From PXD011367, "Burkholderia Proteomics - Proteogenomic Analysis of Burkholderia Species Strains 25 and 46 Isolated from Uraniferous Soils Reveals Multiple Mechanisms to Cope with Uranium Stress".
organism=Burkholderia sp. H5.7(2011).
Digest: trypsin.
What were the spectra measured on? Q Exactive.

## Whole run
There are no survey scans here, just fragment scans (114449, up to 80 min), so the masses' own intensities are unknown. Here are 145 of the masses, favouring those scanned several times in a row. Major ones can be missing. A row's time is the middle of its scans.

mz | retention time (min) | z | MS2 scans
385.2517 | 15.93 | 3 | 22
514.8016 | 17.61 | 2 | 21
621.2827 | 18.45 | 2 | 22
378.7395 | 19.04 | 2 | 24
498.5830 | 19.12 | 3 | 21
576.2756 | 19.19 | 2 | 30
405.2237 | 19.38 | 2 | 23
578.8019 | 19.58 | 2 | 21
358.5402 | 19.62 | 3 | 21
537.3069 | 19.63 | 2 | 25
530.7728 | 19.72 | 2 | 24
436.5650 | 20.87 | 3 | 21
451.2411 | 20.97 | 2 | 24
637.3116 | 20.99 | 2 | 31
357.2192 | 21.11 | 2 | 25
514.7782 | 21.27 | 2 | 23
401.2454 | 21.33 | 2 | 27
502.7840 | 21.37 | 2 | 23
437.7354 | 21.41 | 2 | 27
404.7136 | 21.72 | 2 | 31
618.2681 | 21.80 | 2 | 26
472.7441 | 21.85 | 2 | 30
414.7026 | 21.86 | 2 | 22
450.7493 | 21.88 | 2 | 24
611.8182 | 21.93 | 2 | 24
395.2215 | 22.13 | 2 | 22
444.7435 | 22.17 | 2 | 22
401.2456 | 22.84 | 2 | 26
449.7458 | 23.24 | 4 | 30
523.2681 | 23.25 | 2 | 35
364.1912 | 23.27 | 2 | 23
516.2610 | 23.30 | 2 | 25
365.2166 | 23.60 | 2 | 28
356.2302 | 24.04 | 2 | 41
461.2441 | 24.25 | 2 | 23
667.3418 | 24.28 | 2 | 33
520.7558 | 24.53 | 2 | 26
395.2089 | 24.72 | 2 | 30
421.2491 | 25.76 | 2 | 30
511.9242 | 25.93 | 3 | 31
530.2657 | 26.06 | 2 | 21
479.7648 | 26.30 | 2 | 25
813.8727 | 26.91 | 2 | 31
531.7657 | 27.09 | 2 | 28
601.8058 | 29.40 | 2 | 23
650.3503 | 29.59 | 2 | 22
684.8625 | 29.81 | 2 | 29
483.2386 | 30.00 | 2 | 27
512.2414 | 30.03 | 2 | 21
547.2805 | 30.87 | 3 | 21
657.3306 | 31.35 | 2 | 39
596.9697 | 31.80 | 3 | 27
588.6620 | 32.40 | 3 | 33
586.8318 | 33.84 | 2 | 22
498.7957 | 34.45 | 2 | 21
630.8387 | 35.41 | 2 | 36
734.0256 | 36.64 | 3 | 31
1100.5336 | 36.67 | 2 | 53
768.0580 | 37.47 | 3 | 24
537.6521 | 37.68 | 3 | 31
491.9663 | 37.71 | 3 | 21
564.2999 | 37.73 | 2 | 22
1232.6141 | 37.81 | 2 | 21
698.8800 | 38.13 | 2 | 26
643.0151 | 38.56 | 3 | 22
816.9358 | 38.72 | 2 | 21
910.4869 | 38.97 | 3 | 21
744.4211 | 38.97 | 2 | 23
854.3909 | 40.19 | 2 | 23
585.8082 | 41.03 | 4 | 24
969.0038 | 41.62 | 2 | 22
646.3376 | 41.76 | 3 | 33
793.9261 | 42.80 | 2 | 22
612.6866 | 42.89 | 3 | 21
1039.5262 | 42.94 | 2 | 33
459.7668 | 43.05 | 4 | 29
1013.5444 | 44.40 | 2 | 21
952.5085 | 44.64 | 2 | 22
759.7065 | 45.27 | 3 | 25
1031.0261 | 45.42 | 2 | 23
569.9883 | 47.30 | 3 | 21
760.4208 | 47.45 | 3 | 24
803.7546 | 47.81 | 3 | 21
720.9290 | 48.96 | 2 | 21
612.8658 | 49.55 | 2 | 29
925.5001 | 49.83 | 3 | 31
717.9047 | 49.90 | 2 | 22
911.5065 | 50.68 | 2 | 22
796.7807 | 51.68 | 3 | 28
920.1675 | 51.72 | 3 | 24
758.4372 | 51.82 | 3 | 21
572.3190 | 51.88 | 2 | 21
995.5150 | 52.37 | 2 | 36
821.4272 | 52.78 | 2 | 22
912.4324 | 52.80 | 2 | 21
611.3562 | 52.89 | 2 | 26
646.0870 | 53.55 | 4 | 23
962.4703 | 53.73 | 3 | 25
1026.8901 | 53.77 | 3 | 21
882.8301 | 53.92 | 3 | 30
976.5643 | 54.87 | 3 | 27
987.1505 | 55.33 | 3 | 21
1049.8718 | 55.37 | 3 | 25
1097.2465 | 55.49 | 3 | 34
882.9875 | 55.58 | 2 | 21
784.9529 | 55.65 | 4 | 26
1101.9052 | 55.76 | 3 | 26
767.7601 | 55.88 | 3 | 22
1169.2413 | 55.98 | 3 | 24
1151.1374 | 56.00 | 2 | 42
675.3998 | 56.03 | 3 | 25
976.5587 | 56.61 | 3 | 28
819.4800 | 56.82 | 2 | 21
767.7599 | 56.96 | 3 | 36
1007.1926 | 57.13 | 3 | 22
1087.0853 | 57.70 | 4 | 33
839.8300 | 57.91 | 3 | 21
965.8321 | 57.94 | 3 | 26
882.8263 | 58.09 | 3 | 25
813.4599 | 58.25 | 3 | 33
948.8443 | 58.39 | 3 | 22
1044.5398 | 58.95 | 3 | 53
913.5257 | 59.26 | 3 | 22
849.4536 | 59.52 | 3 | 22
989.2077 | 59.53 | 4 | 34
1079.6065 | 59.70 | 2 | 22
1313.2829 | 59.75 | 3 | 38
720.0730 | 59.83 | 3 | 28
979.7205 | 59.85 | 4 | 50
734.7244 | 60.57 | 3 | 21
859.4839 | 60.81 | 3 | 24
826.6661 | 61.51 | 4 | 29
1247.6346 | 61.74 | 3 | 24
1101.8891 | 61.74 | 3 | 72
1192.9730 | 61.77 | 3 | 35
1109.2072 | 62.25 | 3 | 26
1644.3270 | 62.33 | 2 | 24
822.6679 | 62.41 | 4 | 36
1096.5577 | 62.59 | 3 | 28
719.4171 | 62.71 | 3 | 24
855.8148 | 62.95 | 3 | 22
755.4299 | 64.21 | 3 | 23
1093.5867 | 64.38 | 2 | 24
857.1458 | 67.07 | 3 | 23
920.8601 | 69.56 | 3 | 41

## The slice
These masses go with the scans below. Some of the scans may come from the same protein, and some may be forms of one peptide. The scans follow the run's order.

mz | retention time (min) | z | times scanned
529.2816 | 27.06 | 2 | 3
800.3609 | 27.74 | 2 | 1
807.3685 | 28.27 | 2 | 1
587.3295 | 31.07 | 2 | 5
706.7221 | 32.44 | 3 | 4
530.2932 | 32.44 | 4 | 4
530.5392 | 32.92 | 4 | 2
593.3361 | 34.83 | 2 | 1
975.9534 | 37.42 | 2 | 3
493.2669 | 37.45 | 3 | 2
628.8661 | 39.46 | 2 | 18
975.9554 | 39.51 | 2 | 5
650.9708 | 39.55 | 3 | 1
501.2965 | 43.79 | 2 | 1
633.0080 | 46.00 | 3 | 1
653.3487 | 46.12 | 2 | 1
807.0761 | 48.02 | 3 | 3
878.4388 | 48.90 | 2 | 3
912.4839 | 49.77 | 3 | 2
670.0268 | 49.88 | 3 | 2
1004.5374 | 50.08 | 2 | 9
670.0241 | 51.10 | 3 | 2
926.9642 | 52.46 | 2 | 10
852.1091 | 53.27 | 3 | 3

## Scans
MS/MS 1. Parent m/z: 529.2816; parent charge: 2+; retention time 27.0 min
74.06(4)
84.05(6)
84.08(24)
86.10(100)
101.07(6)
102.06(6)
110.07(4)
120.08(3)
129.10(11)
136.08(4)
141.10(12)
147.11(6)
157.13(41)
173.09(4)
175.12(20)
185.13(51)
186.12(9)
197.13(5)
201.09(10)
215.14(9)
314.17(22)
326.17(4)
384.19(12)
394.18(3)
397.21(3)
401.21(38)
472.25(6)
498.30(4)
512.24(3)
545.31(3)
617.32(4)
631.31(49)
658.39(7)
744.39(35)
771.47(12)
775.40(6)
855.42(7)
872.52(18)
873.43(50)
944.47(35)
Fragment assignments: 175.12 (y1 +R); 401.21 (y3 +PE); 631.31 (y5 +TE); 744.39 (y6 +L); 873.43 (y7 +E); 944.47 (y8 +A); 185.13 (b2 +IA); 314.17 (b3 +E); 384.19 (y3-NH3); 512.24 (y4-H2O); 855.42 (y7-H2O); 157.13 (a2); 173.09 (internal-AE-CO); 197.13 (internal-LT-H2O); 201.09 (internal-AE); 215.14 (internal-LT); 74.06 (immonium T); 84.05 (immonium E-H2O); 86.10 (immonium L/I); 102.06 (immonium E)
Proposed sequence: IAELTEPER
Reliability: 0.99
Protein: a variant or close relative of Phosphoenolpyruvate carboxykinase [GTP] (pckG, A0A0J5Z8H6, Burkholderia cepacia)

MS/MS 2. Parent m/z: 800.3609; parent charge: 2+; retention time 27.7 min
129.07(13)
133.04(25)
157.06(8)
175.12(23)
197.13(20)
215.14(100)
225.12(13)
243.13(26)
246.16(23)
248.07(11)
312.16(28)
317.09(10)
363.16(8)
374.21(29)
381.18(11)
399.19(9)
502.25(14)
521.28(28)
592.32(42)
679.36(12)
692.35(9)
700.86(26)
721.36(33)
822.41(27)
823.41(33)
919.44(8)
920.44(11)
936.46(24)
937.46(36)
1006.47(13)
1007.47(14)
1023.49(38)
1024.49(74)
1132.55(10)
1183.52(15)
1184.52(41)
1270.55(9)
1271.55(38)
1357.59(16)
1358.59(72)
Fragment assignments: 175.12 (y1 +R); 246.16 (y2 +A); 374.21 (y3 +Q); 521.28 (y4 +F); 592.32 (y5 +A); 721.36 (y6 +E); 822.41 (y7 +T); 936.46 (y8 +N); 1023.49 (y9 +S); 1183.52 (y10 +C[Carbamidomethyl]); 1270.55 (y11 +S); 1357.59 (y12 +S); 243.13 (b2 +EI); 225.12 (b2-H2O); 312.16 (b3-H2O); 399.19 (b4-H2O); 215.14 (a2); 248.07 (internal-SC[Carbamidomethyl]); 133.04 (immonium C(cam))
Proposed sequence: EISSC[Carbamidomethyl]SNTEAFQAR
Reliability: 0.99
Protein: Serine--tRNA ligase (serS, Q9AEN2, Burkholderia cepacia)

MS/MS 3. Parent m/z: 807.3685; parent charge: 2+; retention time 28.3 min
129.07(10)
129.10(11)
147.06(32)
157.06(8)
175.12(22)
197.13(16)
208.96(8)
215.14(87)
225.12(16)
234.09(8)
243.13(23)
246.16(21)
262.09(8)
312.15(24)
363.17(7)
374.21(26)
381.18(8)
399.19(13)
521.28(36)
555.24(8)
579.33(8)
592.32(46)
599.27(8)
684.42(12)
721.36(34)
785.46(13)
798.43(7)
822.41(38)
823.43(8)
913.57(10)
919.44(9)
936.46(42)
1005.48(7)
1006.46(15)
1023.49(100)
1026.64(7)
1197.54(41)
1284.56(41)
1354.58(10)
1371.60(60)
Relative to scan 2, this peptide measures about 14.02 Da heavier. Recurring here: scan 2's y2, y3, y4, y5, y6, y7, y8 and y9. Moved by the same mass: that scan's y10 to 1197.54, y11 to 1284.56, y12 to 1371.60.
Fragment assignments: 175.12 (y1 +R); 246.16 (y2 +A); 374.21 (y3 +Q); 521.28 (y4 +F); 592.32 (y5 +A); 721.36 (y6 +E); 822.41 (y7 +T); 936.46 (y8 +N); 1023.49 (y9 +S); 1197.54 (y10 +C[Propionamide]); 599.27 (y10²⁺); 1284.56 (y11 +S); 1371.60 (y12 +S); 243.13 (b2 +EI); 1005.48 (y9-H2O); 1006.46 (y9-NH3); 1354.58 (y12-NH3); 225.12 (b2-H2O); 312.15 (b3-H2O); 399.19 (b4-H2O); 215.14 (a2); 234.09 (internal-SC[Propionamide]-CO); 262.09 (internal-SC[Propionamide])
Proposed sequence: EISSC[Propionamide]SNTEAFQAR
Reliability: 0.90
Protein: Serine--tRNA ligase (serS, Q9AEN2, Burkholderia cepacia)

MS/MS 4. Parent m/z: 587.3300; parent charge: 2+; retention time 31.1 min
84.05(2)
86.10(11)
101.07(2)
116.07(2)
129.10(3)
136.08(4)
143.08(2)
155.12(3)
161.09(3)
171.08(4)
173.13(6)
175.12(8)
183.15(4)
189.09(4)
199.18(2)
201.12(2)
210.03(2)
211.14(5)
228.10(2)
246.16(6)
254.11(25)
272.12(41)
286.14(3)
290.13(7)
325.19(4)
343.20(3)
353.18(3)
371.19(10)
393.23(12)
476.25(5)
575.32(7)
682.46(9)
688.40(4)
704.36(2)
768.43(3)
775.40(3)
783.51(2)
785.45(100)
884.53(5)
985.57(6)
Fragment assignments: 175.12 (y1 +R); 246.16 (y2 +A); 476.25 (y4 +TE); 575.32 (y5 +V); 688.40 (y6 +L); 785.45 (y7 +P); 393.23 (y7²⁺); 985.57 (y9 +TV); 189.09 (b2 +ST); 290.13 (b3 +T); 768.43 (y7-NH3); 171.08 (b2-H2O); 272.12 (b3-H2O); 371.19 (b4-H2O); 161.09 (a2); 173.13 (internal-TV-CO); 183.15 (internal-PL-CO); 201.12 (internal-TV); 211.14 (internal-PL); 84.05 (immonium E-H2O); 86.10 (immonium L/I)
Proposed sequence: STTVPLVTEAR
Reliability: 0.99
Protein: Phosphoenolpyruvate carboxykinase [GTP] (pckG, A0A0J5Z8H6, Burkholderia cepacia)

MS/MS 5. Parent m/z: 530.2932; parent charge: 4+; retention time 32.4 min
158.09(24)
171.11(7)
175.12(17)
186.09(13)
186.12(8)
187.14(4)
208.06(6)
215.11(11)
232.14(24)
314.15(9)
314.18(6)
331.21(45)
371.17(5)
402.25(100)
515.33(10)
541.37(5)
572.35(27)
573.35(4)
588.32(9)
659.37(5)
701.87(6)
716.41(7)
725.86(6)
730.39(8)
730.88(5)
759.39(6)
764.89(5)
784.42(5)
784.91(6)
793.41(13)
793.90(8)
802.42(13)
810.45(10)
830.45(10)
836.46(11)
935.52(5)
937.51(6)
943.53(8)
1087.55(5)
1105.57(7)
Fragment assignments: 175.12 (y1 +R); 232.14 (y2 +G); 331.21 (y3 +V); 402.25 (y4 +A); 515.33 (y5 +L); 572.35 (y6 +G); 659.37 (y7 +S); 716.41 (y8 +G); 830.45 (y9 +N); 943.53 (y10 +L); 810.45 (y16²⁺); 186.09 (b2 +NA); 314.15 (b3 +Q); 371.17 (b4 +G); 937.51 (b9); 588.32 (b11²⁺ +HT); 701.87 (b13²⁺ +LN); 730.39 (b14²⁺ +G); 802.42 (b16²⁺ +SG); 215.11 (y2-NH3); 314.18 (y3-NH3); 764.89 (b15-H2O²⁺); 793.41 (b16-H2O²⁺); 793.90 (b16-NH3²⁺); 158.09 (a2); 171.11 (internal-GL); 186.12 (internal-GK)
Proposed sequence: NAQGKPELVHTLNGSGLAVGR
Reliability: 0.99
Protein: Serine--tRNA ligase (serS, Q9AEN2, Burkholderia cepacia)

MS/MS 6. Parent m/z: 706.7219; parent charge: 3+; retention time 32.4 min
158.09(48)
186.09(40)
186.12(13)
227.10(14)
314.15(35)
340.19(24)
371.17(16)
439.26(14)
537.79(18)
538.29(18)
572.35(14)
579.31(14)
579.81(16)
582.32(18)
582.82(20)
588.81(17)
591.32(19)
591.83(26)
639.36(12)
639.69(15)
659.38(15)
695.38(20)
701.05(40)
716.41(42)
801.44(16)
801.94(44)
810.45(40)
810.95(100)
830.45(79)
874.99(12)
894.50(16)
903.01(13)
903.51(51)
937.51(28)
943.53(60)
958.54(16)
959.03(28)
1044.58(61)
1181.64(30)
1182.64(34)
The same neutral mass as scan 5, at another charge and at about the same time. Shared peaks include scan 5's b3, b4, b9, y6, y8, y9, y10 and y16²⁺.
Fragment assignments: 572.35 (y6); 716.41 (y8 +GS); 830.45 (y9 +N); 943.53 (y10 +L); 1044.58 (y11 +T); 1181.64 (y12 +H); 591.32 (y12²⁺); 810.45 (y16²⁺); 903.01 (y18²⁺ +GK); 186.09 (b2 +NA); 314.15 (b3 +Q); 371.17 (b4 +G); 937.51 (b9); 537.79 (b10²⁺ +H); 582.32 (y12-H2O²⁺); 801.44 (y16-H2O²⁺); 894.50 (y18-NH3²⁺); 579.31 (b11-H2O²⁺); 158.09 (a2); 186.12 (internal-GK); 227.10 (internal-PE); 340.19 (internal-PEL); 439.26 (internal-PELV); 538.29 (b10²⁺ 13C); 579.81 (b11-H2O²⁺ 13C); 582.82 (y12-H2O²⁺ 13C); 591.83 (y12²⁺ 13C); 1182.64 (y12 13C)
Proposed sequence: NAQGKPELVHTLNGSGLAVGR
Reliability: 0.99
Protein: Serine--tRNA ligase (serS, Q9AEN2, Burkholderia cepacia)

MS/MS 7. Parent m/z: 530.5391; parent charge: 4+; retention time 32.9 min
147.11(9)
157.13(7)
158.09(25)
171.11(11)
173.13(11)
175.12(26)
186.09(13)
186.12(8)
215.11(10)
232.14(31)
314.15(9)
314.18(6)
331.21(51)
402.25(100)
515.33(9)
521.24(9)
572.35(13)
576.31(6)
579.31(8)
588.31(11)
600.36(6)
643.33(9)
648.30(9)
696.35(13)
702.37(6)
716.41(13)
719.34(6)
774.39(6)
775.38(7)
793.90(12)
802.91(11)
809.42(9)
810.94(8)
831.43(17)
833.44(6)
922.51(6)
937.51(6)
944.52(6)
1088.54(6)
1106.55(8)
Relative to scan 6, this peptide measures about 0.98 Da heavier. Shared peaks include scan 6's b2, b3, b9, y6 and y8. Shifted by that mass, divided by the ion's charge: scan 6's y9 to 831.43, y10 to 944.52, y16²⁺ to 810.94.
Fragment assignments: 175.12 (y1 +R); 232.14 (y2 +G); 331.21 (y3 +V); 402.25 (y4 +A); 515.33 (y5 +L); 572.35 (y6 +G); 716.41 (y8 +GS); 831.43 (y9 +N[Deamidated]); 944.52 (y10 +L); 810.94 (y16²⁺); 186.09 (b2 +NA); 314.15 (b3 +Q); 937.51 (b9); 588.31 (b11²⁺ +HT); 702.37 (b13²⁺ +LN[Deamidated]); 774.39 (b15²⁺ +GS); 802.91 (b16²⁺ +G); 215.11 (y2-NH3); 314.18 (y3-NH3); 579.31 (b11-H2O²⁺); 793.90 (b16-H2O²⁺); 158.09 (a2); 171.11 (internal-GL); 186.12 (internal-GK); 576.31 (internal-PELVH)
Proposed sequence: NAQGKPELVHTLN[Deamidated]GSGLAVGR
Reliability: 0.99
Protein: Serine--tRNA ligase (serS, Q9AEN2, Burkholderia cepacia)

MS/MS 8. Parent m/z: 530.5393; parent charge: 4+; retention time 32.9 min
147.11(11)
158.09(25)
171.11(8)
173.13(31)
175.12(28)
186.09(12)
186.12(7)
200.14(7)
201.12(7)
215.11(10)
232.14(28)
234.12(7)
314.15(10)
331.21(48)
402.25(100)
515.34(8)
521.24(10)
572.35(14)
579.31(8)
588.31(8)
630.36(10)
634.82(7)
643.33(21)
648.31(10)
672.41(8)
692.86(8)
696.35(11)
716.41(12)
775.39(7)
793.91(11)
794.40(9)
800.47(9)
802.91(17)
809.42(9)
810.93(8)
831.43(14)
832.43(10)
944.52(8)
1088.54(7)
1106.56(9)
Same precursor as scan 7 and at about the same time. Shared peaks include scan 7's y2, y3, y4, y6, y8, y9, y10 and y16²⁺.
Fragment assignments: 175.12 (y1 +R); 232.14 (y2 +G); 331.21 (y3 +V); 402.25 (y4 +A); 572.35 (y6 +GL); 716.41 (y8 +GS); 831.43 (y9 +N[Deamidated]); 944.52 (y10 +L); 810.93 (y16²⁺); 186.09 (b2 +NA); 314.15 (b3 +Q); 588.31 (b11²⁺); 802.91 (b16²⁺); 215.11 (y2-NH3); 579.31 (b11-H2O²⁺); 793.91 (b16-H2O²⁺); 794.40 (b16-NH3²⁺); 158.09 (a2); 171.11 (internal-GL); 186.12 (internal-GK)
Proposed sequence: NAQGKPELVHTLN[Deamidated]GSGLAVGR
Reliability: 0.98
Protein: Serine--tRNA ligase (serS, Q9AEN2, Burkholderia cepacia)

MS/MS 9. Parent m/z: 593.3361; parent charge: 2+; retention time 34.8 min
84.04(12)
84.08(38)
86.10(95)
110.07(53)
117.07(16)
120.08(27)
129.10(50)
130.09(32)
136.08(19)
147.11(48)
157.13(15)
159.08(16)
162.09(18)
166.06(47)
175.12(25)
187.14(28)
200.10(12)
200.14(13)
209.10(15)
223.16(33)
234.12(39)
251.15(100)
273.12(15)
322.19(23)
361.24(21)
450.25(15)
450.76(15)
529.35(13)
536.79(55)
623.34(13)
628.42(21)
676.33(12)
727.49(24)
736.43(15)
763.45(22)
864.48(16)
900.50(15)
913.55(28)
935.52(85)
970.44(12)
Fragment assignments: no ion series assigned
Proposed sequence: unassigned

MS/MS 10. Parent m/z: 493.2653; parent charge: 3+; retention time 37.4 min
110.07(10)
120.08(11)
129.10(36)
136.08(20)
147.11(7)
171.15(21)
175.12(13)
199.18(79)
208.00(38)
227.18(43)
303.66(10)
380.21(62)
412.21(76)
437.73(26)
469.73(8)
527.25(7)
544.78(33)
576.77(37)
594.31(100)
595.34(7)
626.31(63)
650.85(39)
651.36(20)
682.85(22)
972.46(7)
Fragment assignments: 175.12 (y1 +R); 412.21 (y6²⁺); 469.73 (y7²⁺ +D); 527.25 (y8²⁺ +D); 576.77 (y9²⁺ +V); 626.31 (y10²⁺ +V); 682.85 (y11²⁺ +L); 227.18 (b2 +IL); 380.21 (y6-CH4SO²⁺); 437.73 (y7-CH4SO²⁺); 544.78 (y9-CH4SO²⁺); 594.31 (y10-CH4SO²⁺); 650.85 (y11-CH4SO²⁺); 199.18 (a2); 120.08 (immonium F)
Proposed sequence: ILVVDDFPTM[Oxidation]RR
Reliability: 0.99
Protein: Chemotaxis protein CheY (C5615_25470, A0A2S8IIZ3, Burkholderia cepacia)

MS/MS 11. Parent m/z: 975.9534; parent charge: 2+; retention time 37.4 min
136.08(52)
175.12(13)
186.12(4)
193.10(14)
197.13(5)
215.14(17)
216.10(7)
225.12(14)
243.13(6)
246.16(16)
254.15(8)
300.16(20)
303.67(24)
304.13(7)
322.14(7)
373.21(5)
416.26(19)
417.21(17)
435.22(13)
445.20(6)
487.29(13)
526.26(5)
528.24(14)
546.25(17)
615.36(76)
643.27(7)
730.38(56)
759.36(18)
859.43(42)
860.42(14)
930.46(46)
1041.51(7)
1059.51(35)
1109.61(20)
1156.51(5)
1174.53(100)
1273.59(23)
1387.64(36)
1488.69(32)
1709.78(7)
Fragment assignments: 175.12 (y1 +R); 246.16 (y2 +A); 416.26 (y4 +GL); 487.29 (y5 +A); 615.36 (y7 +GA); 730.38 (y8 +D); 859.43 (y9 +E); 930.46 (y10 +A); 1059.51 (y11 +E); 1174.53 (y12 +D); 1273.59 (y13 +V); 1387.64 (y14 +N); 1488.69 (y15 +T); 243.13 (b2 +EL); 300.16 (b3 +G); 225.12 (b2-H2O); 445.20 (b4-H2O); 546.25 (b5-H2O); 759.36 (b7-H2O); 215.14 (a2); 216.10 (internal-TN); 304.13 (internal-GYT-H2O); 322.14 (internal-GYT); 435.22 (internal-LGYT); 136.08 (immonium Y)
Proposed sequence: ELGYTNVDEAEDGAAGLAR
Reliability: 0.99
Protein: Chemotaxis protein CheY (C5615_25470, A0A2S8IIZ3, Burkholderia cepacia)

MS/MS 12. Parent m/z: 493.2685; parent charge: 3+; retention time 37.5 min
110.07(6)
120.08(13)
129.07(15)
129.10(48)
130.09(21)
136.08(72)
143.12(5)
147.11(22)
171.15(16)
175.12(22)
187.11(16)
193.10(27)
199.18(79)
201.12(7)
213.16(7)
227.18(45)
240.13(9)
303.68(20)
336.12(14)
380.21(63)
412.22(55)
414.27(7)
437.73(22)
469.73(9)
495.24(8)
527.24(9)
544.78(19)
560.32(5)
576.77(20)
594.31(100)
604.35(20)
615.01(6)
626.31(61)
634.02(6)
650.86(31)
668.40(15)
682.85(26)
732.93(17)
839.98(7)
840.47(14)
Same precursor as scan 10 and at about the same time. The peaks in common include scan 10's b2, y1, y6²⁺, y7²⁺, y8²⁺, y9²⁺, y10²⁺ and y11²⁺.
Fragment assignments: 175.12 (y1 +R); 412.22 (y6²⁺); 469.73 (y7²⁺ +D); 527.24 (y8²⁺ +D); 576.77 (y9²⁺ +V); 626.31 (y10²⁺ +V); 682.85 (y11²⁺ +L); 227.18 (b2 +IL); 380.21 (y6-CH4SO²⁺); 437.73 (y7-CH4SO²⁺); 495.24 (y8-CH4SO²⁺); 544.78 (y9-CH4SO²⁺); 594.31 (y10-CH4SO²⁺); 650.86 (y11-CH4SO²⁺); 199.18 (a2); 120.08 (immonium F)
Proposed sequence: ILVVDDFPTM[Oxidation]RR
Reliability: 0.99
Protein: Chemotaxis protein CheY (C5615_25470, A0A2S8IIZ3, Burkholderia cepacia)

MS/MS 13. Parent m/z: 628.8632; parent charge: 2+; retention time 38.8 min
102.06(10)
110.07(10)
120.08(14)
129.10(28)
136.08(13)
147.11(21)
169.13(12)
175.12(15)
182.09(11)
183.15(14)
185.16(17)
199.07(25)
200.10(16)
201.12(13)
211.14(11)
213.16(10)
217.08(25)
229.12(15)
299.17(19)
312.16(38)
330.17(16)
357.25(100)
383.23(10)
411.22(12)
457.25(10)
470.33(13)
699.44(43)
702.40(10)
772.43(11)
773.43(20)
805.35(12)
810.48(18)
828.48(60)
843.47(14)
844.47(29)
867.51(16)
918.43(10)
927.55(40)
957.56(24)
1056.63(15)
Fragment assignments: 147.11 (y1 +K); 357.25 (y3 +PI); 470.33 (y4 +L); 699.44 (y7 +ASA); 828.48 (y8 +E); 927.55 (y9 +V); 217.08 (b2 +ES); 330.17 (b3 +I); 129.10 (y1-H2O); 810.48 (y8-H2O); 199.07 (b2-H2O); 312.16 (b3-H2O); 411.22 (b4-H2O); 102.06 (a1); 183.15 (internal-LP-CO); 185.16 (internal-IV-CO); 201.12 (internal-SI); 211.14 (internal-LP); 213.16 (internal-IV); 229.12 (internal-VE)
Proposed sequence: ESIVEASALPIK
Reliability: 0.99
Protein: Serine--tRNA ligase (serS, Q9AEN2, Burkholderia cepacia)

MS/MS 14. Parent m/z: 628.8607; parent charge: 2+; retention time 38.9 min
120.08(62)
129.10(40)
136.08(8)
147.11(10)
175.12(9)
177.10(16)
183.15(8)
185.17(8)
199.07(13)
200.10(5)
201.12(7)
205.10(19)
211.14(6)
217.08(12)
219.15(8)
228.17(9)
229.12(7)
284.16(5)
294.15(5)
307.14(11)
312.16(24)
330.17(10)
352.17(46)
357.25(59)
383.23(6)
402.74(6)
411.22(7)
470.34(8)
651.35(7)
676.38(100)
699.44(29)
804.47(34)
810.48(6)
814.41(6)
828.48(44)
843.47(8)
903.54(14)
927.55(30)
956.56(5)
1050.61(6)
The same precursor as scan 13 and at about the same time. Recurring here: scan 13's b2, b3, y1, y3, y4, y7, y8 and y9.
Fragment assignments: 147.11 (y1 +K); 357.25 (y3 +PI); 470.34 (y4 +L); 699.44 (y7 +ASA); 828.48 (y8 +E); 927.55 (y9 +V); 217.08 (b2 +ES); 330.17 (b3 +I); 129.10 (y1-H2O); 810.48 (y8-H2O); 199.07 (b2-H2O); 312.16 (b3-H2O); 411.22 (b4-H2O)
Proposed sequence: ESIVEASALPIK
Reliability: 0.99
Protein: Serine--tRNA ligase (serS, Q9AEN2, Burkholderia cepacia)

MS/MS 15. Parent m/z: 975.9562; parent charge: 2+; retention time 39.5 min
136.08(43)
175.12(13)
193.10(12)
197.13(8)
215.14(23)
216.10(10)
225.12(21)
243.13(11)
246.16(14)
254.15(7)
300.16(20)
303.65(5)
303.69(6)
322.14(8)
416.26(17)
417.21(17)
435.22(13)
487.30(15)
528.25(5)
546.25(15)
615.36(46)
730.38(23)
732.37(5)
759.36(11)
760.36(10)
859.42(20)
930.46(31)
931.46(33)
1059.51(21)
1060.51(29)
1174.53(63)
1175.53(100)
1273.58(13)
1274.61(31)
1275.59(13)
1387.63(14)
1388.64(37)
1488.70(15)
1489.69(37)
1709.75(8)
Same precursor as scan 11, but 2 min later. Recurring here: scan 11's y7, y8, y9, y10, y11, y12, y14 and y15.
Fragment assignments: 175.12 (y1 +R); 246.16 (y2 +A); 416.26 (y4 +GL); 487.30 (y5 +A); 615.36 (y7 +GA); 730.38 (y8 +D); 859.42 (y9 +E); 930.46 (y10 +A); 1059.51 (y11 +E); 1174.53 (y12 +D); 1387.63 (y14 +NV); 1488.70 (y15 +T); 243.13 (b2 +EL); 300.16 (b3 +G); 225.12 (b2-H2O); 546.25 (b5-H2O); 759.36 (b7-H2O); 760.36 (b7-NH3); 215.14 (a2); 216.10 (internal-TN); 322.14 (internal-GYT); 435.22 (internal-LGYT); 136.08 (immonium Y); 931.46 (y10 13C)
Proposed sequence: ELGYTNVDEAEDGAAGLAR
Reliability: 0.99
Protein: Chemotaxis protein CheY (C5615_25470, A0A2S8IIZ3, Burkholderia cepacia)

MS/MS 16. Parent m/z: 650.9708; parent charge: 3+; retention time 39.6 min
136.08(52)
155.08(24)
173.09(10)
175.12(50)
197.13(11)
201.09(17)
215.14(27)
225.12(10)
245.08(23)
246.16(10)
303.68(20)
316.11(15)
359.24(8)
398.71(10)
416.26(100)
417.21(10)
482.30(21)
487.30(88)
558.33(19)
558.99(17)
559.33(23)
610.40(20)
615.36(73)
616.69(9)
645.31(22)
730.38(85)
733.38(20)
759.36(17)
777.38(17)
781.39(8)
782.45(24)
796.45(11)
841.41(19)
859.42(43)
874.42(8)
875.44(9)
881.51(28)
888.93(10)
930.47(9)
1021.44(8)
Same neutral mass as scan 11, at another charge, but 2 min later. Shared peaks include scan 11's y1, y2, y4, y5, y7, y8, y9 and y10.
Fragment assignments: 175.12 (y1 +R); 246.16 (y2 +A); 359.24 (y3 +L); 416.26 (y4 +G); 487.30 (y5 +A); 615.36 (y7 +GA); 730.38 (y8 +D); 859.42 (y9 +E); 930.47 (y10 +A); 777.38 (b7); 1021.44 (b9 +DE); 841.41 (y9-H2O); 225.12 (b2-H2O); 759.36 (b7-H2O); 215.14 (a2); 173.09 (internal-EA-CO); 201.09 (internal-EA); 245.08 (internal-DE); 316.11 (internal-DEA); 136.08 (immonium Y)
Proposed sequence: ELGYTNVDEAEDGAAGLAR
Reliability: 0.99
Protein: Chemotaxis protein CheY (C5615_25470, A0A2S8IIZ3, Burkholderia cepacia)

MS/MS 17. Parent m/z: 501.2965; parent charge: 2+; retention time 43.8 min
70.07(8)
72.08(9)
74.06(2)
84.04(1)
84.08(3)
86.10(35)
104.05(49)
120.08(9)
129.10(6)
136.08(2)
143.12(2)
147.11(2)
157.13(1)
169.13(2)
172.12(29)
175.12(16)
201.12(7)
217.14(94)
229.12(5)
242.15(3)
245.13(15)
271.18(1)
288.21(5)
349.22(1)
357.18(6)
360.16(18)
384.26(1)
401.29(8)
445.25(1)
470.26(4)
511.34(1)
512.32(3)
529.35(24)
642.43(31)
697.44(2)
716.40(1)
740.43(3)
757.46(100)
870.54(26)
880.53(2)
Fragment assignments: 175.12 (y1 +R); 288.21 (y2 +L); 401.29 (y3 +L); 529.35 (y4 +Q); 642.43 (y5 +I); 757.46 (y6 +D); 870.54 (y7 +L); 245.13 (b2 +ML); 360.16 (b3 +D); 271.18 (y2-NH3); 384.26 (y3-NH3); 511.34 (y4-H2O); 512.32 (y4-NH3); 740.43 (y6-NH3); 217.14 (a2); 201.12 (internal-LD-CO); 229.12 (internal-LD); 242.15 (internal-IQ); 357.18 (internal-DIQ); 470.26 (internal-LDIQ); 84.04 (immonium Q-NH3); 86.10 (immonium L/I); 104.05 (immonium M)
Proposed sequence: MLDIQLLR
Reliability: 0.99
Protein: Serine--tRNA ligase (serS, Q9AEN2, Burkholderia cepacia)

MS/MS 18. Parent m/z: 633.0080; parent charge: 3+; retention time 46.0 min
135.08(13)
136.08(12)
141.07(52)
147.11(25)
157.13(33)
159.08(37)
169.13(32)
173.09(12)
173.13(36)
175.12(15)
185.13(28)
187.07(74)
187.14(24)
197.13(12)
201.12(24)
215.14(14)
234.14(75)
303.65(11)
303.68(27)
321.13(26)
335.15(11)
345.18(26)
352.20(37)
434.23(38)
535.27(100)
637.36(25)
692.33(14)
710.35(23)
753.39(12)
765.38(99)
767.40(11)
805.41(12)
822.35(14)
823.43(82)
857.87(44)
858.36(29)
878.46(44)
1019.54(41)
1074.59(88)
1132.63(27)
Fragment assignments: 147.11 (y1 +K); 234.14 (y2 +S); 434.23 (y4 +AE); 535.27 (y5 +T); 765.38 (y7 +MV); 878.46 (y8 +L); 1074.59 (y10 +PV); 187.07 (b2 +AD); 710.35 (b7); 823.43 (b8 +L); 1019.54 (b10 +PV); 1132.63 (b11 +L); 345.18 (y3-H2O); 173.09 (y3-H2O²⁺); 692.33 (b7-H2O); 805.41 (b8-H2O); 159.08 (a2); 169.13 (internal-PV-CO); 173.13 (internal-VT-CO); 187.14 (internal-TL-CO); 197.13 (internal-PV); 201.12 (internal-VT); 215.14 (internal-TL); 352.20 (internal-LTH)
Proposed sequence: ADATLTHLPVLMVTAESK
Reliability: 0.99
Protein: Chemotaxis protein CheY (C5615_25470, A0A2S8IIZ3, Burkholderia cepacia)

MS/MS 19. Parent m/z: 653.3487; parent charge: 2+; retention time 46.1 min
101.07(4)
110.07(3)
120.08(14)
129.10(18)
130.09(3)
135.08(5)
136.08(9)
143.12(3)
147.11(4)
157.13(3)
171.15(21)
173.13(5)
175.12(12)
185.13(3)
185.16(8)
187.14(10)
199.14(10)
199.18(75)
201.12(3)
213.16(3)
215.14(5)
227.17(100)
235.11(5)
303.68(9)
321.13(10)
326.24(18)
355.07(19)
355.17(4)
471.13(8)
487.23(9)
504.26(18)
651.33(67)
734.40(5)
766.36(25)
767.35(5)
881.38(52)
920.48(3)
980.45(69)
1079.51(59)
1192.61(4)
Fragment assignments: 175.12 (y1 +R); 504.26 (y4 +PTM); 651.33 (y5 +F); 766.36 (y6 +D); 881.38 (y7 +D); 980.45 (y8 +V); 1079.51 (y9 +V); 1192.61 (y10 +L); 227.17 (b2 +IL); 326.24 (b3 +V); 487.23 (y4-NH3); 199.18 (a2); 171.15 (internal-VV-CO); 185.16 (internal-LV-CO); 199.14 (internal-VV); 213.16 (internal-LV); 120.08 (immonium F)
Proposed sequence: ILVVDDFPTMR
Reliability: 0.99
Protein: Chemotaxis protein CheY (C5615_25470, A0A2S8IIZ3, Burkholderia cepacia)

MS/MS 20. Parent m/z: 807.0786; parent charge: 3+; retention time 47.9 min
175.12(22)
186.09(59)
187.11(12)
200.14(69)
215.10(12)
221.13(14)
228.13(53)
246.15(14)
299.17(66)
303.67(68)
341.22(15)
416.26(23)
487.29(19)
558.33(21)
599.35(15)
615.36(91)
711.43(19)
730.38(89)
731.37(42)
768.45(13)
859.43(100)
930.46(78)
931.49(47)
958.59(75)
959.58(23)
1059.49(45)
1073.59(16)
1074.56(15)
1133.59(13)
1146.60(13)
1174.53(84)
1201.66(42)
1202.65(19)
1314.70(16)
Against scan 15, the neutral mass is about 468.32 Da heavier. The peaks in common include scan 15's y4, y5, y7, y8, y9, y10, y11 and y12. Shifted by that mass: scan 15's b2 to 711.43 (b6 here).
Fragment assignments: 175.12 (y1 +R); 246.15 (y2 +A); 416.26 (y4 +GL); 487.29 (y5 +A); 558.33 (y6 +A); 615.36 (y7 +G); 730.38 (y8 +D); 859.43 (y9 +E); 930.46 (y10 +A); 1059.49 (y11 +E); 1174.53 (y12 +D); 228.13 (b2 +NL); 341.22 (b3 +L); 711.43 (b6 +KEL); 1146.60 (b10); 200.14 (a2); 187.11 (internal-VD-CO); 215.10 (internal-VD)
Proposed sequence: NLLKELGYTNVDEAEDGAAGLAR
Reliability: 0.99
Protein: Chemotaxis protein CheY (C5615_25470, A0A2S8IIZ3, Burkholderia cepacia)

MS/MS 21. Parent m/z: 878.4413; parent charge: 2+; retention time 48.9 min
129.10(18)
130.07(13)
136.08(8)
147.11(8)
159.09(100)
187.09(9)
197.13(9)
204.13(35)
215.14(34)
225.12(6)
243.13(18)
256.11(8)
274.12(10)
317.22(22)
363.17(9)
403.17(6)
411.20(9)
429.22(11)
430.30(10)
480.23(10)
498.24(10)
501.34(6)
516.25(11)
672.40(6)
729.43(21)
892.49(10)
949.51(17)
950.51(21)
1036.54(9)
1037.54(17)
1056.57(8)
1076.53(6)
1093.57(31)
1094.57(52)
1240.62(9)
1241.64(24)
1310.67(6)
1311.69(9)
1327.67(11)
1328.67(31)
Fragment assignments: 147.11 (y1 +K); 204.13 (y2 +G); 317.22 (y3 +L); 430.30 (y4 +L); 501.34 (y5 +A); 672.40 (y7 +GN); 729.43 (y8 +G); 892.49 (y9 +Y); 949.51 (y10 +G); 1036.54 (y11 +S); 1093.57 (y12 +G); 1240.62 (y13 +F); 1327.67 (y14 +S); 243.13 (b2 +EI); 429.22 (b3 +W); 516.25 (b4 +S); 129.10 (y1-H2O); 1076.53 (y12-NH3); 225.12 (b2-H2O); 411.20 (b3-H2O); 498.24 (b4-H2O); 215.14 (a2); 256.11 (internal-WS-H2O); 274.12 (internal-WS); 136.08 (immonium Y); 159.09 (immonium W)
Proposed sequence: EIWSFGSGYGGNALLGK
Reliability: 0.99
Protein: Phosphoenolpyruvate carboxykinase [GTP] (pckG, A0A0J5Z8H6, Burkholderia cepacia)

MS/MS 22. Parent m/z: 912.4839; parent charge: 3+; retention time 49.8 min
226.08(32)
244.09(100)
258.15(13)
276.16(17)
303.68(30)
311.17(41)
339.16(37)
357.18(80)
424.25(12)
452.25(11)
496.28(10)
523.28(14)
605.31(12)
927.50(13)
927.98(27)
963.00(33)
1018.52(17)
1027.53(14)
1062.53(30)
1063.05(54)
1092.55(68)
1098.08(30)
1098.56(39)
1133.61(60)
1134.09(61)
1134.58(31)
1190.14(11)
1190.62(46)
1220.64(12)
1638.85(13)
Fragment assignments: 276.16 (y2 +EK); 605.31 (y5 +TLD); 1092.55 (y10); 1220.64 (y11 +K); 1638.85 (y15); 927.50 (y18²⁺ +GAS); 963.00 (y19²⁺ +A); 1062.53 (y21²⁺ +AQ); 1098.08 (y22²⁺ +A); 1133.61 (y23²⁺ +A); 1190.14 (y24²⁺ +I); 244.09 (b2 +EN); 357.18 (b3 +I); 258.15 (y2-H2O); 1018.52 (y20-NH3²⁺); 226.08 (b2-H2O); 339.16 (b3-H2O); 452.25 (b4-H2O); 523.28 (b5-H2O)
Proposed sequence: ENIIAAAQAGASGYVVKPFTAATLDEK
Reliability: 0.90
Protein: Chemotaxis protein CheY (C5615_25470, A0A2S8IIZ3, Burkholderia cepacia)

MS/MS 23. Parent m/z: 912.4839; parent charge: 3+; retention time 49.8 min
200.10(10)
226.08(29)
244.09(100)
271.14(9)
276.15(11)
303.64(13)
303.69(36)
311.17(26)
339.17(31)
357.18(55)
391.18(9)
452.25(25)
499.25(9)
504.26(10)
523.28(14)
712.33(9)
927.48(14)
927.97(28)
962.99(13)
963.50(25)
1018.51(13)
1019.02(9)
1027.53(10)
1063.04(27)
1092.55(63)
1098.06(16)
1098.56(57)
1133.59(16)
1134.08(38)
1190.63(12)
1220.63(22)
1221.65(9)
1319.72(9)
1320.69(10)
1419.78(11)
Same precursor as scan 22 and at about the same time. Recurring here: that scan's b2, b3, y2, y10, y18²⁺, y19²⁺, y22²⁺ and y23²⁺.
Fragment assignments: 276.15 (y2 +EK); 391.18 (y3 +D); 504.26 (y4 +L); 1092.55 (y10); 1319.72 (y12 +VK); 927.48 (y18²⁺); 962.99 (y19²⁺ +A); 1098.06 (y22²⁺ +AAQ); 1133.59 (y23²⁺ +A); 244.09 (b2 +EN); 357.18 (b3 +I); 1018.51 (y20-NH3²⁺); 226.08 (b2-H2O); 339.17 (b3-H2O); 452.25 (b4-H2O); 523.28 (b5-H2O); 1221.65 (b25-H2O²⁺); 200.10 (internal-AQ); 271.14 (internal-AAQ); 927.97 (y18²⁺ 13C); 963.50 (y19²⁺ 13C)
Proposed sequence: ENIIAAAQAGASGYVVKPFTAATLDEK
Reliability: 0.90
Protein: Chemotaxis protein CheY (C5615_25470, A0A2S8IIZ3, Burkholderia cepacia)

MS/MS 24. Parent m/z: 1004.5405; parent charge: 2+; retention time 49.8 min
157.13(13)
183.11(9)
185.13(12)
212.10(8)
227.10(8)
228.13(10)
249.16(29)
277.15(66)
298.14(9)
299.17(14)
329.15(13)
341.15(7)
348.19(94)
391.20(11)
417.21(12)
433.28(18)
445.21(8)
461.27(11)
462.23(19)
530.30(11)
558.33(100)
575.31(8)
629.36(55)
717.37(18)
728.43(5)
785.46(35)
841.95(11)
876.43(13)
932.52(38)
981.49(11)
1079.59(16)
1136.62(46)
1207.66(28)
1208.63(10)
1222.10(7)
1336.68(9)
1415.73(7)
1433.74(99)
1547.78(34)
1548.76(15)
Fragment assignments: 558.33 (y6); 629.36 (y7 +A); 728.43 (y8 +V); 785.46 (y9 +G); 932.52 (y10 +F); 1079.59 (y11 +F); 1136.62 (y12 +G); 1207.66 (y13 +A); 1336.68 (y14 +E); 1433.74 (y15 +P); 717.37 (y15²⁺); 277.15 (b2 +LY); 348.19 (b3 +A); 461.27 (b4 +I); 575.31 (b5 +N); 1547.78 (b15); 1415.73 (y15-H2O); 249.16 (a2); 433.28 (a4); 157.13 (internal-AI-CO); 185.13 (internal-AI); 212.10 (internal-NP); 227.10 (internal-PE); 228.13 (internal-IN); 298.14 (internal-PEA); 299.17 (internal-AIN); 341.15 (internal-NPE); 462.23 (internal-YAIN)
Proposed sequence: LYAINPEAGFFGVAPGTGVK
Reliability: 0.99
Protein: Phosphoenolpyruvate carboxykinase [GTP] (pckG, A0A0J5Z8H6, Burkholderia cepacia)

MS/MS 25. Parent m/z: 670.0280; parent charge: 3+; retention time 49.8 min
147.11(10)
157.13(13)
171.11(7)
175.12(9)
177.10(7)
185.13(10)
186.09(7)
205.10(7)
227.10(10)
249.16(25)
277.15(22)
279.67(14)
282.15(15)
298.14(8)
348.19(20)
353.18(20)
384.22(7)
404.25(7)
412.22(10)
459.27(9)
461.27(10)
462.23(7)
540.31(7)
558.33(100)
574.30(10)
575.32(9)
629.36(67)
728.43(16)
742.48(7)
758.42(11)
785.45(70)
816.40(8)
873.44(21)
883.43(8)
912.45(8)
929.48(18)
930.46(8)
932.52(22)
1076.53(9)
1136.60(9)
Same neutral mass as scan 24, in a different charge state and at about the same time. Shared peaks include scan 24's b4, b5, y6, y7, y8, y9, y10 and y12.
Fragment assignments: 147.11 (y1 +K); 404.25 (y4 +TGV); 558.33 (y6 +PG); 279.67 (y6²⁺); 629.36 (y7 +A); 728.43 (y8 +V); 785.45 (y9 +G); 932.52 (y10 +F); 540.31 (y11²⁺ +F); 1136.60 (y12 +G); 277.15 (b2 +LY); 348.19 (b3 +A); 461.27 (b4 +I); 575.32 (b5 +N); 929.48 (b9); 1076.53 (b10 +F); 384.22 (y9-H2O²⁺); 912.45 (b9-NH3); 249.16 (a2); 157.13 (internal-AI-CO); 171.11 (internal-VA); 177.10 (internal-GF-CO); 185.13 (internal-AI); 205.10 (internal-GF); 227.10 (internal-PE); 298.14 (internal-PEA); 412.22 (internal-PGTGV); 462.23 (internal-YAIN)
Proposed sequence: LYAINPEAGFFGVAPGTGVK
Reliability: 0.99
Protein: Phosphoenolpyruvate carboxykinase [GTP] (pckG, A0A0J5Z8H6, Burkholderia cepacia)

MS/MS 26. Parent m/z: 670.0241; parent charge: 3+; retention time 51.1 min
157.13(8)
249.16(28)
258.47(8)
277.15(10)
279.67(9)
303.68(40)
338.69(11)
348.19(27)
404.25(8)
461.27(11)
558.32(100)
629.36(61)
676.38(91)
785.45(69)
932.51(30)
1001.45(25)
Same precursor as scan 25. Shared peaks include that scan's b3, b4, y4, y6, y6²⁺, y7, y9 and y10.
Fragment assignments: 404.25 (y4); 558.32 (y6 +PG); 279.67 (y6²⁺); 629.36 (y7 +A); 785.45 (y9 +GV); 932.51 (y10 +F); 277.15 (b2 +LY); 348.19 (b3 +A); 461.27 (b4 +I); 249.16 (a2)
Proposed sequence: LYAINPEAGFFGVAPGTGVK
Reliability: 0.90
Protein: Phosphoenolpyruvate carboxykinase [GTP] (pckG, A0A0J5Z8H6, Burkholderia cepacia)

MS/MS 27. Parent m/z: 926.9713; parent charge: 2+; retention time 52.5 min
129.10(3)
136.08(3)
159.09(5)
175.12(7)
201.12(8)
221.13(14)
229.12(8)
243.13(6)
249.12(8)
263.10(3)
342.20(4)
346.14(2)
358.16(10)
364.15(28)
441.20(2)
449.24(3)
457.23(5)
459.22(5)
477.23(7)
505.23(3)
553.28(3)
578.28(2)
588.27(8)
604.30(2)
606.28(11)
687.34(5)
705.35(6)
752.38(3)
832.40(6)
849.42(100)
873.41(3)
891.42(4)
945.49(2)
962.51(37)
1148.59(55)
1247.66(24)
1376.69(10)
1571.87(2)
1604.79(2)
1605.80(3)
Fragment assignments: 175.12 (y1 +R); 553.28 (y4 +NTY); 849.42 (y7 +PAQ); 962.51 (y8 +L); 1148.59 (y9 +W); 1247.66 (y10 +V); 1376.69 (y11 +E); 1604.79 (y13 +DL); 249.12 (b2 +TF); 364.15 (b3 +D); 477.23 (b4 +L); 606.28 (b5 +E); 705.35 (b6 +V); 891.42 (b7 +W); 832.40 (y7-NH3); 945.49 (y8-NH3); 346.14 (b3-H2O); 459.22 (b4-H2O); 588.27 (b5-H2O); 687.34 (b6-H2O); 873.41 (b7-H2O); 221.13 (a2); 449.24 (a4); 578.28 (a5); 201.12 (internal-DL-CO); 229.12 (internal-DL); 243.13 (internal-LE); 263.10 (internal-FD); 342.20 (internal-LEV); 358.16 (internal-DLE); 457.23 (internal-DLEV); 505.23 (internal-FDLE); 136.08 (immonium Y); 159.09 (immonium W); 1605.80 (y13 13C)
Proposed sequence: TFDLEVWLPAQNTYR
Reliability: 0.99
Protein: Serine--tRNA ligase (serS, Q9AEN2, Burkholderia cepacia)

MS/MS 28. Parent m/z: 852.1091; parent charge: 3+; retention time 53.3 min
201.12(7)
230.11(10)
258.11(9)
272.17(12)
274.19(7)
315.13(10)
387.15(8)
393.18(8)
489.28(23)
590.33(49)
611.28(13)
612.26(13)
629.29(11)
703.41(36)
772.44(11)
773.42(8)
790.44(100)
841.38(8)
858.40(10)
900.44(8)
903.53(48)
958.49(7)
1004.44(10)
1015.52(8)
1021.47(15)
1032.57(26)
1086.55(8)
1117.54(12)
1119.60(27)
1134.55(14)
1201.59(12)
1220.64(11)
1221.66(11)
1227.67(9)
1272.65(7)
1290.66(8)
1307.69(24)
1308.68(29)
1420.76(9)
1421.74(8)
Fragment assignments: 274.19 (y2 +VR); 489.28 (y4 +NT); 590.33 (y5 +T); 703.41 (y6 +L); 790.44 (y7 +S); 903.53 (y8 +I); 1032.57 (y9 +E); 1119.60 (y10 +S); 1220.64 (y11 +T); 1307.69 (y12 +S); 1420.76 (y13 +I); 315.13 (b4); 629.29 (b7 +NTV); 858.40 (b9 +TQ); 1021.47 (b10 +Y); 1134.55 (b11 +L); 772.44 (y7-H2O); 773.42 (y7-NH3); 1290.66 (y12-NH3); 611.28 (b7-H2O); 612.26 (b7-NH3); 841.38 (b9-NH3); 1004.44 (b10-NH3); 1117.54 (b11-NH3); 201.12 (internal-TV); 230.11 (internal-TQ); 258.11 (internal-GAE); 393.18 (internal-TQY); 1308.68 (y12 13C)
Proposed sequence: GGAENTVTQYLISTSEISLTNTVR
Reliability: 0.99
Protein: Serine--tRNA ligase (serS, Q9AEN2, Burkholderia cepacia)

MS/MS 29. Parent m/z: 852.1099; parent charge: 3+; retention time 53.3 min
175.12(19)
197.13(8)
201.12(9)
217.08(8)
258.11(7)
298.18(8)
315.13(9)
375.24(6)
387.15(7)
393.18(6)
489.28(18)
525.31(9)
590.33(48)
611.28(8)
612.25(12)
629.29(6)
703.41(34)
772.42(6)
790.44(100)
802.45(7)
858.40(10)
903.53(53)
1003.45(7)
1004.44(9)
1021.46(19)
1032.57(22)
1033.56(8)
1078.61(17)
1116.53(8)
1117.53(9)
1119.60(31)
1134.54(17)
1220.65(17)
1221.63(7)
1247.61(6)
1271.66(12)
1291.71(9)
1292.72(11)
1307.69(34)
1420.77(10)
Same precursor as scan 28 and at about the same time. Shared peaks include that scan's y6, y7, y8, y9, y10, y11, y12 and y13.
Fragment assignments: 175.12 (y1 +R); 375.24 (y3 +TV); 489.28 (y4 +N); 590.33 (y5 +T); 703.41 (y6 +L); 790.44 (y7 +S); 903.53 (y8 +I); 1032.57 (y9 +E); 1119.60 (y10 +S); 1220.65 (y11 +T); 1307.69 (y12 +S); 1420.77 (y13 +I); 315.13 (b4); 629.29 (b7 +NTV); 858.40 (b9 +TQ); 1021.46 (b10 +Y); 1134.54 (b11 +L); 1247.61 (b12 +I); 772.42 (y7-H2O); 611.28 (b7-H2O); 1003.45 (b10-H2O); 1004.44 (b10-NH3); 1116.53 (b11-H2O); 1117.53 (b11-NH3); 201.12 (internal-TV); 217.08 (internal-SE); 258.11 (internal-GAE); 393.18 (internal-TQY)
Proposed sequence: GGAENTVTQYLISTSEISLTNTVR
Reliability: 0.99
Protein: Serine--tRNA ligase (serS, Q9AEN2, Burkholderia cepacia)

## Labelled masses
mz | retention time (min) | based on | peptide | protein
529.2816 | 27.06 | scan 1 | IAELTEPER | a variant or close relative of pckG
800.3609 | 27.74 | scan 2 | EISSC[Carbamidomethyl]SNTEAFQAR | serS
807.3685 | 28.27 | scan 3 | EISSC[Propionamide]SNTEAFQAR | serS
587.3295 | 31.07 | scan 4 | STTVPLVTEAR | pckG
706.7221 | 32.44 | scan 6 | NAQGKPELVHTLNGSGLAVGR | serS
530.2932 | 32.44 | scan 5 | NAQGKPELVHTLNGSGLAVGR | serS
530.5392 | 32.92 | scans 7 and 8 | NAQGKPELVHTLN[Deamidated]GSGLAVGR | serS
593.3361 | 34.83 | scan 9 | unknown | -
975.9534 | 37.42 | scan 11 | ELGYTNVDEAEDGAAGLAR | Chemotaxis protein CheY (A0A2S8IIZ3)
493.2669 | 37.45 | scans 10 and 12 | ILVVDDFPTM[Oxidation]RR | Chemotaxis protein CheY (A0A2S8IIZ3)
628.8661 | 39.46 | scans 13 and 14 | ESIVEASALPIK | serS
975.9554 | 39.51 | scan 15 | ELGYTNVDEAEDGAAGLAR | Chemotaxis protein CheY (A0A2S8IIZ3)
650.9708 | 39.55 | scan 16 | ELGYTNVDEAEDGAAGLAR | Chemotaxis protein CheY (A0A2S8IIZ3)
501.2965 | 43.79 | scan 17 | MLDIQLLR | serS
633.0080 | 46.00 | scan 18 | ADATLTHLPVLMVTAESK | Chemotaxis protein CheY (A0A2S8IIZ3)
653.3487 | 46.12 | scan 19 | ILVVDDFPTMR | Chemotaxis protein CheY (A0A2S8IIZ3)
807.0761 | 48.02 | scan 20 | NLLKELGYTNVDEAEDGAAGLAR | Chemotaxis protein CheY (A0A2S8IIZ3)
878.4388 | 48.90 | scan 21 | EIWSFGSGYGGNALLGK | pckG
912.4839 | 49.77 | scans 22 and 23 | ENIIAAAQAGASGYVVKPFTAATLDEK | Chemotaxis protein CheY (A0A2S8IIZ3)
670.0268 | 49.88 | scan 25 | LYAINPEAGFFGVAPGTGVK | pckG
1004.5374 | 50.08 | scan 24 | LYAINPEAGFFGVAPGTGVK | pckG
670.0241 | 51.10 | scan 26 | LYAINPEAGFFGVAPGTGVK | pckG
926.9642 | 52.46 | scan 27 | TFDLEVWLPAQNTYR | serS
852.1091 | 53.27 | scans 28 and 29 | GGAENTVTQYLISTSEISLTNTVR | serS

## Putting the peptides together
- Scans 1, 4, 21, 24, 25 and 26: 4 peptides of Phosphoenolpyruvate carboxykinase [GTP] (pckG, A0A0J5Z8H6, Burkholderia cepacia) or of its close relatives.
- Scans 2, 3, 5, 6, 7, 8, 13, 14, 17, 27, 28 and 29: 6 peptides of Serine--tRNA ligase (serS, Q9AEN2, Burkholderia cepacia). These scans cover residues 1-8, 222-257, 338-366 and 374-394 of its 433 residues.
- Scans 10, 11, 12, 15, 16, 18, 19, 20, 22 and 23: 6 peptides of Chemotaxis protein CheY (C5615_25470, A0A2S8IIZ3, Burkholderia cepacia). These scans cover residues 7-18, 22-44, 73-90 and 92-118 of its 131 residues.